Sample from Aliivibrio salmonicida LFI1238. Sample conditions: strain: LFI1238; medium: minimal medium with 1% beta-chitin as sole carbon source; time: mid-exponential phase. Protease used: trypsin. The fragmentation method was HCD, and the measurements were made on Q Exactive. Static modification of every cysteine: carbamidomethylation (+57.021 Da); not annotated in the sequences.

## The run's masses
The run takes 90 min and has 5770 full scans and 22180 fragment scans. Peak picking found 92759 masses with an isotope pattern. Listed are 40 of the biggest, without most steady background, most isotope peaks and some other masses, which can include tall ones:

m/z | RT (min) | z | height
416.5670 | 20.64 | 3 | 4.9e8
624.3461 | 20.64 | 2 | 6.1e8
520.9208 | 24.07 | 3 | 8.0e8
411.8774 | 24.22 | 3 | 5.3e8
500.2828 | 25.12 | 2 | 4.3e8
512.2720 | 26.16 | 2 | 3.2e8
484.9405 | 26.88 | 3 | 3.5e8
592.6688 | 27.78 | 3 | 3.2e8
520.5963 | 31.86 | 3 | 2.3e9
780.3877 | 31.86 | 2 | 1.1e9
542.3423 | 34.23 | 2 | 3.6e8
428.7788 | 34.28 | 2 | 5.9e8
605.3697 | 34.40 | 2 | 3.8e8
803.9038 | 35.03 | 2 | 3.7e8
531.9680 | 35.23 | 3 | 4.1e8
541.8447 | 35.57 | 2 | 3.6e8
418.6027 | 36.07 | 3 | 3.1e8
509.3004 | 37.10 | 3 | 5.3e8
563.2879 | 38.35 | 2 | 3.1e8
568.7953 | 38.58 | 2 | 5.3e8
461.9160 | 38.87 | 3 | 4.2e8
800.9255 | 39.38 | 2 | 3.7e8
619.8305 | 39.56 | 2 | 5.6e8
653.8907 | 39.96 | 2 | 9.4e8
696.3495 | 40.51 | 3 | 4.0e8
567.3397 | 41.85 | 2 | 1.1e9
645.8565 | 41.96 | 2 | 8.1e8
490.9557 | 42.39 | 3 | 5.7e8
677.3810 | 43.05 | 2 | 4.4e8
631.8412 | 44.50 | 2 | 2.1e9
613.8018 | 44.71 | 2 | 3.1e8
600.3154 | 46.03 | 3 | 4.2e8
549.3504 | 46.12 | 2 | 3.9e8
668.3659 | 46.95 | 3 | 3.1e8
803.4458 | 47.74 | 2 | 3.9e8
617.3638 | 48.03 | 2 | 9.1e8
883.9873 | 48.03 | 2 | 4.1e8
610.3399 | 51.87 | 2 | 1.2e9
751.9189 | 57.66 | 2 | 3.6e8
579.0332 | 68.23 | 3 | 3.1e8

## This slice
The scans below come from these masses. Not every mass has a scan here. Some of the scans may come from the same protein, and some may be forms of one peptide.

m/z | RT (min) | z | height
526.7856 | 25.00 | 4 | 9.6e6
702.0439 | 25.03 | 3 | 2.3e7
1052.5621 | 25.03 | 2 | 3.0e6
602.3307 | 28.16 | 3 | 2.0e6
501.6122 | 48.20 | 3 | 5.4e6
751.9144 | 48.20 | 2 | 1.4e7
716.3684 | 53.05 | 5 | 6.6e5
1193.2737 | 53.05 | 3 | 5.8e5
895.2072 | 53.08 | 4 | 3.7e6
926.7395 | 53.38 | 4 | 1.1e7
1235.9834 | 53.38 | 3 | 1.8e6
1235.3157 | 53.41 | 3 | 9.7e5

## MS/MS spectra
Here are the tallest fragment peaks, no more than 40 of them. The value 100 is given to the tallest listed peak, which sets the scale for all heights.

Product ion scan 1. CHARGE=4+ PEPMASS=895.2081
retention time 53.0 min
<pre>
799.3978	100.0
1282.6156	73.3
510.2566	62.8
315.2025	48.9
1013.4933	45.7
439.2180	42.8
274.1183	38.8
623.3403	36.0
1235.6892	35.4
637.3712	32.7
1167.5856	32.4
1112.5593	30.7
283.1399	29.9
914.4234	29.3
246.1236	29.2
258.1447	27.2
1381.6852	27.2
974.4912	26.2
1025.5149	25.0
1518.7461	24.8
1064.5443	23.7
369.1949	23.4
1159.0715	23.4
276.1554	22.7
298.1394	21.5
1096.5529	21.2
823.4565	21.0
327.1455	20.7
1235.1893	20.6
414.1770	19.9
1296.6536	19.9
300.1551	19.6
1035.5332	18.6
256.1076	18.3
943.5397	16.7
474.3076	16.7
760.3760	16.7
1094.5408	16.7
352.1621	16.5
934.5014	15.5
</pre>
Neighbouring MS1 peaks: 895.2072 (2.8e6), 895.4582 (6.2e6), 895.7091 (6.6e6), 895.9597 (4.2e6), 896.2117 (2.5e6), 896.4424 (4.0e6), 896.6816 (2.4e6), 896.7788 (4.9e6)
Leading candidate: LSWSALDLTLQQKEFLADHVDAASDTVIAYEK - probable
Identified fragments: 246.12 = int SW-CO | 256.11 = int SW-H2O | 258.14 = y2-H2O | 274.12 = int SW | 276.16 = y2 | 300.16 = int ALD | 352.16 = int DHV | 369.19 = b3-H2O | 439.22 = y3 | 510.26 = y4 | 623.34 = y5 | 823.46 = y7 | 1025.51 = y9 | 1035.53 = y28(3+) | 1064.54 = y29(3+) | 1096.55 = y10 | 1167.59 = y11 | 1282.62 = y12 | 1381.69 = y13 | 1518.75 = y14

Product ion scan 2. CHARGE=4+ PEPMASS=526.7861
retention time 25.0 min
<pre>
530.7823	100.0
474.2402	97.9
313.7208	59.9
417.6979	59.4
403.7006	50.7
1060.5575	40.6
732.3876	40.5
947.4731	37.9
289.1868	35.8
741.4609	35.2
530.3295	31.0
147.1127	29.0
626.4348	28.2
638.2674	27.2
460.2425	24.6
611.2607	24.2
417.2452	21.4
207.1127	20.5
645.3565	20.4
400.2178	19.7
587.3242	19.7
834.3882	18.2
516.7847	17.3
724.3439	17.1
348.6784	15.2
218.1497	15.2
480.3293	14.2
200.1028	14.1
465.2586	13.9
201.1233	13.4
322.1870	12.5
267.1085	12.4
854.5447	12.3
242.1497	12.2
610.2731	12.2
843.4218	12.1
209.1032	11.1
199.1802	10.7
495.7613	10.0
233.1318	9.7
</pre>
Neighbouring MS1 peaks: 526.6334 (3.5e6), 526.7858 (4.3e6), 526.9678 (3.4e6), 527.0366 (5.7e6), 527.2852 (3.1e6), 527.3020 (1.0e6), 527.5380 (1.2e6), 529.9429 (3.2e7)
Leading candidate: AYEHHPVILIAQSDIQAAK - confident
Identified fragments: 147.11 = y1 | 200.10 = int AQ | 201.12 = y2-NH3 | 207.11 = a2 | 218.15 = y2 | 242.15 = int IQ | 267.11 = int EH | 289.19 = y3 | 400.22 = y4-NH3 | 417.25 = y4 | 417.70 = b7(2+) | 474.24 = b8(2+) | 530.33 = y5 | 530.78 = b9(2+) | 587.32 = b10(2+) | 610.27 = a5 | 638.27 = b5 | 645.36 = y6 | 732.39 = y7 | 834.39 = b7 | 843.42 = y8-NH3 | 947.47 = b8 | 1060.56 = b9
Looks chimeric with: IAHECIIDIRPLK [z=3] - 322.19 = b3 | 611.26 = b5 | 626.43 = y5 | 724.34 = b6 | 741.46 = y6 | 854.54 = y7

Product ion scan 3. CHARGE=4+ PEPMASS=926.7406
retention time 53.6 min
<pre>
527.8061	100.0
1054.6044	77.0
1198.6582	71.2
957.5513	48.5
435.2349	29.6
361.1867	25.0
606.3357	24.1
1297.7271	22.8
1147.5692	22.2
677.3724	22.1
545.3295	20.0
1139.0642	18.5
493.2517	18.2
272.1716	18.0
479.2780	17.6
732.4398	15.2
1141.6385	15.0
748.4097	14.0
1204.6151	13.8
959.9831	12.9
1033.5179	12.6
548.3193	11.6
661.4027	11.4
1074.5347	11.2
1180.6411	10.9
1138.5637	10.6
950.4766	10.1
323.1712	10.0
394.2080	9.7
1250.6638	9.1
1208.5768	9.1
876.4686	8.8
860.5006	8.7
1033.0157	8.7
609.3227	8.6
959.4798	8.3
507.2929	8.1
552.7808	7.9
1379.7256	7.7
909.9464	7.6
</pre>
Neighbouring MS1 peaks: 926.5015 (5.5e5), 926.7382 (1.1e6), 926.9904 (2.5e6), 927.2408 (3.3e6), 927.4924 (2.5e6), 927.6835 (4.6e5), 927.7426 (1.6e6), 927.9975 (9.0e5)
Leading candidate: AHGNLLAAQNNLFDTHTVFTQIVGSPPQALIYPR - confident
Identified fragments: 272.17 = y2 | 323.17 = int PPQ | 394.21 = int PPQA | 435.23 = y3 | 479.28 = y8(2+) | 493.25 = b5 | 507.29 = int PPQAL | 527.81 = y9(2+) | 548.32 = y4 | 552.78 = b11(2+) | 606.34 = b6 | 609.32 = b12(2+) | 661.40 = y5 | 677.37 = b7 | 732.44 = y6 | 748.41 = b8 | 860.50 = y7 | 876.47 = b9 | 909.95 = b17(2+) | 950.48 = b18-H2O(2+) | 957.55 = y8 | 959.48 = b18(2+) | 959.98 = b18(2+) iso1 | 1033.02 = b19(2+) | 1033.52 = b19(2+) iso1 | 1054.60 = y9 | 1074.53 = b20-H2O(2+) | 1138.56 = b21-H2O(2+) | 1139.06 = b21-NH3(2+) | 1141.64 = y10 | 1147.57 = b21(2+) | 1180.64 = y11-H2O | 1198.66 = y11 | 1297.73 = y12

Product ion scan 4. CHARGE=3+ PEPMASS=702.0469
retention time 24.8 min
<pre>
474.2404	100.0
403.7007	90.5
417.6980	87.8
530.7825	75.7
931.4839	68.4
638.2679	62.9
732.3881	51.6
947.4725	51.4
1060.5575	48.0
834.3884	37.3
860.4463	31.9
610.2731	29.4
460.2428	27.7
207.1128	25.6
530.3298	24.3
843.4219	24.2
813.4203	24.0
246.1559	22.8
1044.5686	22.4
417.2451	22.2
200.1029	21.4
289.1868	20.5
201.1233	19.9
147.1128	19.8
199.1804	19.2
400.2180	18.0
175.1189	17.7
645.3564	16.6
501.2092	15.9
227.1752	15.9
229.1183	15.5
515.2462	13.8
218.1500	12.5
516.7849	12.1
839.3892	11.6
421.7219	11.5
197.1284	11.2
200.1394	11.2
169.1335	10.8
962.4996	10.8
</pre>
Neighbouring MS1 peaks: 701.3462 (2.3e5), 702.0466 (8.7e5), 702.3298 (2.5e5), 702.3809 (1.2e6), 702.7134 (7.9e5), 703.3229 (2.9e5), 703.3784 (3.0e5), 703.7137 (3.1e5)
Same neutral mass as scan 2, in a different charge state and at about the same time. Shared peaks include scan 2's b9(2+), y1, y2, y3, y4, y5, y6 and y7.
Leading candidate: AYEHHPVILIAQSDIQAAK - confident
Identified fragments: 147.11 = y1 | 169.13 = int PV-CO | 197.13 = int PV | 199.18 = int IL-CO | 200.10 = int AQ | 200.14 = y2-H2O | 201.12 = y2-NH3 | 207.11 = a2 | 218.15 = y2 | 227.18 = int IL | 229.12 = int DI | 289.19 = y3 | 400.22 = y4-NH3 | 417.25 = y4 | 417.70 = b7(2+) | 421.72 = y8-H2O(2+) | 474.24 = b8(2+) | 501.21 = b4 | 530.33 = y5 | 530.78 = b9(2+) | 610.27 = a5 | 638.27 = b5 | 645.36 = y6 | 732.39 = y7 | 834.39 = b7 | 843.42 = y8-NH3 | 860.45 = y8 | 931.48 = y9 | 947.47 = b8 | 1044.57 = y10 | 1060.56 = b9

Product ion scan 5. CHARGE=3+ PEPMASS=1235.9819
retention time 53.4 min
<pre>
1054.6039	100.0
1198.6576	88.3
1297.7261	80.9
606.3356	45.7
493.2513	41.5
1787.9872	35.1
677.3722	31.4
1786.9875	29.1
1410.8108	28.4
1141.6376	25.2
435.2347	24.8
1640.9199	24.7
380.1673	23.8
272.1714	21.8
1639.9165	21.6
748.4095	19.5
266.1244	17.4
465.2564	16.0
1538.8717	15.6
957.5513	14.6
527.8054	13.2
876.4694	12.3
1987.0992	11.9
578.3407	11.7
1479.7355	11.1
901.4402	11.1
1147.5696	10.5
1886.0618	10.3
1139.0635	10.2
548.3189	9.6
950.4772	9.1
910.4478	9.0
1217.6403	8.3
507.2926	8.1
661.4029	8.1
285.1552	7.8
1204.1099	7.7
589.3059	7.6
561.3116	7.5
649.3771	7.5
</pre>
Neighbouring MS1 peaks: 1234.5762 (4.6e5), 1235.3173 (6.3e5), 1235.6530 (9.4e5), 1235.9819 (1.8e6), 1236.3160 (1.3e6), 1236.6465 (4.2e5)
Leading candidate: AHGNLLAAQNNLFDTHTVFTQIVGSPPQALIYPR isolated at M+2 - confident
Identified fragments: 266.12 = b3 | 272.17 = y2 | 285.16 = int GNL | 380.17 = b4 | 435.23 = y3 | 465.26 = a5 | 493.25 = b5 | 507.29 = int PPQAL | 527.81 = y9(2+) | 548.32 = y4 | 578.34 = a6 | 589.31 = b6-NH3 | 606.34 = b6 | 649.38 = a7 | 661.40 = y5 | 677.37 = b7 | 748.41 = b8 | 876.47 = b9 | 901.44 = b17-NH3(2+) | 950.48 = b18-H2O(2+) | 957.55 = y8 | 1054.60 = y9 | 1139.06 = b21-NH3(2+) | 1141.64 = y10 | 1147.57 = b21(2+) | 1198.66 = y11 | 1204.11 = b22(2+) | 1217.64 = b12 | 1297.73 = y12 | 1410.81 = y13 | 1479.74 = b14 | 1538.87 = y14 | 1639.92 = y15 | 1640.92 = y15 iso1 | 1786.99 = y16 | 1787.99 = y16 iso1 | 1886.06 = y17 | 1987.10 = y18

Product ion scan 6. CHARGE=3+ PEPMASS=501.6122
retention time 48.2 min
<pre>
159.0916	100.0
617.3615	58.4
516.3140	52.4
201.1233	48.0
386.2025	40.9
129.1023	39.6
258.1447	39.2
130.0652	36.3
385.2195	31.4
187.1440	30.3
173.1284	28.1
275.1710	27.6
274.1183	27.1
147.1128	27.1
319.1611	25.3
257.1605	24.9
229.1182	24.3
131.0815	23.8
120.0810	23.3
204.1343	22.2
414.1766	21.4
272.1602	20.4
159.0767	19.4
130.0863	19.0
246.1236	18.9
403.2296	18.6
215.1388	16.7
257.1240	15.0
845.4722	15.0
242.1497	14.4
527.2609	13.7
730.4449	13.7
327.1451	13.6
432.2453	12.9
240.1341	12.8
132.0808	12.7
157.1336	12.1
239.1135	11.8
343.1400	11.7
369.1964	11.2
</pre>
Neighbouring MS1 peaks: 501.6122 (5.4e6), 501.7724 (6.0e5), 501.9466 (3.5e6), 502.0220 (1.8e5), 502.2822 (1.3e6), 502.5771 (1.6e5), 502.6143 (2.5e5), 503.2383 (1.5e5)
Leading candidate: LSWSALDLTLQQK - confident
Identified fragments: 129.10 = y1-H2O | 130.09 = y1-NH3 | 131.08 = int SA-CO | 147.11 = y1 | 159.08 = int SA | 159.09 = W immonium | 173.13 = a2 | 187.14 = int LT-CO | 201.12 = b2 | 215.14 = int LT | 229.12 = int LD | 242.15 = int LQ | 246.12 = int SW-CO | 257.12 = int QQ | 257.16 = y2-H2O | 258.14 = y2-NH3 | 272.16 = int SAL | 274.12 = int SW | 275.17 = y2 | 385.22 = y3-H2O | 386.20 = y3-NH3 | 403.23 = y3 | 516.31 = y4 | 527.26 = b5-H2O | 617.36 = y5 | 730.44 = y6 | 845.47 = y7

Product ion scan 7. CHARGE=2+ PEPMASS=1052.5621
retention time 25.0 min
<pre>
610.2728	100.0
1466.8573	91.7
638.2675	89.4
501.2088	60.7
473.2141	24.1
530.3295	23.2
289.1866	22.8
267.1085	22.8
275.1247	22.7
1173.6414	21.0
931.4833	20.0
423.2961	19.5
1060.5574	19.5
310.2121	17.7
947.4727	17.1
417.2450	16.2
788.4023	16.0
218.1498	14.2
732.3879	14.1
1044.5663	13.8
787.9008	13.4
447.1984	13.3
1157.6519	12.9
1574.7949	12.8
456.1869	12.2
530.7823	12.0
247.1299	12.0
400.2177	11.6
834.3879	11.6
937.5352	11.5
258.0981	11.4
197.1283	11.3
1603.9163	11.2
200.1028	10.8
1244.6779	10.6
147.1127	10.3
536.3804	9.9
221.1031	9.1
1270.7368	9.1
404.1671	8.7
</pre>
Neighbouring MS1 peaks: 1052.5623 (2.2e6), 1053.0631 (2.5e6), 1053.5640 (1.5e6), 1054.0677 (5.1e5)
The same neutral mass as scan 2, in a different charge state and at about the same time. Shared peaks include scan 2's b9, b9(2+), y1, y2, y3, y4, y5 and y7.
Leading candidate: AYEHHPVILIAQSDIQAAK - confident
Identified fragments: 147.11 = y1 | 197.13 = int PV | 200.10 = int AQ | 218.15 = y2 | 247.13 = int HH-CO | 267.11 = int EH | 275.12 = int HH | 289.19 = y3 | 310.21 = int PVI | 400.22 = y4-NH3 | 404.17 = int EHH | 417.25 = y4 | 423.30 = int PVIL | 473.21 = a4 | 501.21 = b4 | 530.33 = y5 | 530.78 = b9(2+) | 536.38 = int PVILI | 610.27 = a5 | 638.27 = b5 | 732.39 = y7 | 787.90 = b14(2+) | 788.40 = b14(2+) iso1 | 834.39 = b7 | 931.48 = y9 | 947.47 = b8 | 1044.57 = y10 | 1060.56 = b9 | 1157.65 = y11 | 1173.64 = b10 | 1244.68 = b11 | 1270.74 = y12 | 1466.86 = y14 | 1574.79 = b14 | 1603.92 = y15

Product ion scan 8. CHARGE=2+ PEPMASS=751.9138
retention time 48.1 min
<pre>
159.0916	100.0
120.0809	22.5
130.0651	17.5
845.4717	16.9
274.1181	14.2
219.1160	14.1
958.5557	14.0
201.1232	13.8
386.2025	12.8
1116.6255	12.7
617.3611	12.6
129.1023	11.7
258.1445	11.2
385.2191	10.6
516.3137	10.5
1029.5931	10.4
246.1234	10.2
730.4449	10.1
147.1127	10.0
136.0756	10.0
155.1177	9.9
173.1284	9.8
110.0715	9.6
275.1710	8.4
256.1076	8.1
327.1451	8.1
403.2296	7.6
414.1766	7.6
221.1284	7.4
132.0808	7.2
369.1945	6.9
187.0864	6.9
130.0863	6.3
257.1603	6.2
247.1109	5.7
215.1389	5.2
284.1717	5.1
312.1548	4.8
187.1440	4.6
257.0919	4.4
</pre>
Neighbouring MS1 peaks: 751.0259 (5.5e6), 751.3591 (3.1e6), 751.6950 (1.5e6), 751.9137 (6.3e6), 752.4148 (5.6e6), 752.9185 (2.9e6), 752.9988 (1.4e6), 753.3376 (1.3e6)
Same neutral mass as scan 6, in a different charge state and at about the same time. Shared peaks include that scan's b2, y1, y2, y3, y4, y5, y6 and y7.
Leading candidate: LSWSALDLTLQQK - confident
Identified fragments: 129.10 = y1-H2O | 130.09 = y1-NH3 | 147.11 = y1 | 159.09 = W immonium | 173.13 = a2 | 187.14 = int LT-CO | 201.12 = b2 | 215.14 = int LT | 246.12 = int SW-CO | 256.11 = int SW-H2O | 257.16 = y2-H2O | 258.14 = y2-NH3 | 274.12 = int SW | 275.17 = y2 | 369.19 = b3-H2O | 385.22 = y3-H2O | 386.20 = y3-NH3 | 403.23 = y3 | 516.31 = y4 | 617.36 = y5 | 730.44 = y6 | 845.47 = y7 | 958.56 = y8 | 1029.59 = y9 | 1116.63 = y10

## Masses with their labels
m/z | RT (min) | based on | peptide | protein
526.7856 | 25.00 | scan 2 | AYEHHPVILIAQSDIQAAK | Outer membrane efflux protein (B6EQ11)
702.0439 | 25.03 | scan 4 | AYEHHPVILIAQSDIQAAK | Outer membrane efflux protein (B6EQ11)
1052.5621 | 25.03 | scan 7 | AYEHHPVILIAQSDIQAAK | Outer membrane efflux protein (B6EQ11)
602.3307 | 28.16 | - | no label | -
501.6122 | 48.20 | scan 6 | LSWSALDLTLQQK | Outer membrane efflux protein (B6EQ11)
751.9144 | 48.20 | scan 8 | LSWSALDLTLQQK | Outer membrane efflux protein (B6EQ11)
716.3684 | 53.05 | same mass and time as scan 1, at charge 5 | LSWSALDLTLQQKEFLADHVDAASDTVIAYEK | Outer membrane efflux protein (B6EQ11)
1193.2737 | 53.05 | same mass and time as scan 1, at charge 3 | LSWSALDLTLQQKEFLADHVDAASDTVIAYEK | Outer membrane efflux protein (B6EQ11)
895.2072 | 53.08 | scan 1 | LSWSALDLTLQQKEFLADHVDAASDTVIAYEK | Outer membrane efflux protein (B6EQ11)
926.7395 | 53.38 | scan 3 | AHGNLLAAQNNLFDTHTVFTQIVGSPPQALIYPR | Outer membrane efflux protein (B6EQ11)
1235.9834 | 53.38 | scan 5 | AHGNLLAAQNNLFDTHTVFTQIVGSPPQALIYPR isolated at M+2 | Outer membrane efflux protein (B6EQ11)
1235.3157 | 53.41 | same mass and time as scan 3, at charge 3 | AHGNLLAAQNNLFDTHTVFTQIVGSPPQALIYPR | Outer membrane efflux protein (B6EQ11)

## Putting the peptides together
- Scans 1, 2, 3, 4, 5, 6, 7 and 8: 4 peptides of Outer membrane efflux protein (VSAL_II0019, B6EQ11). These scans cover residues 189-222, 239-257 and 340-371 of its 440 residues.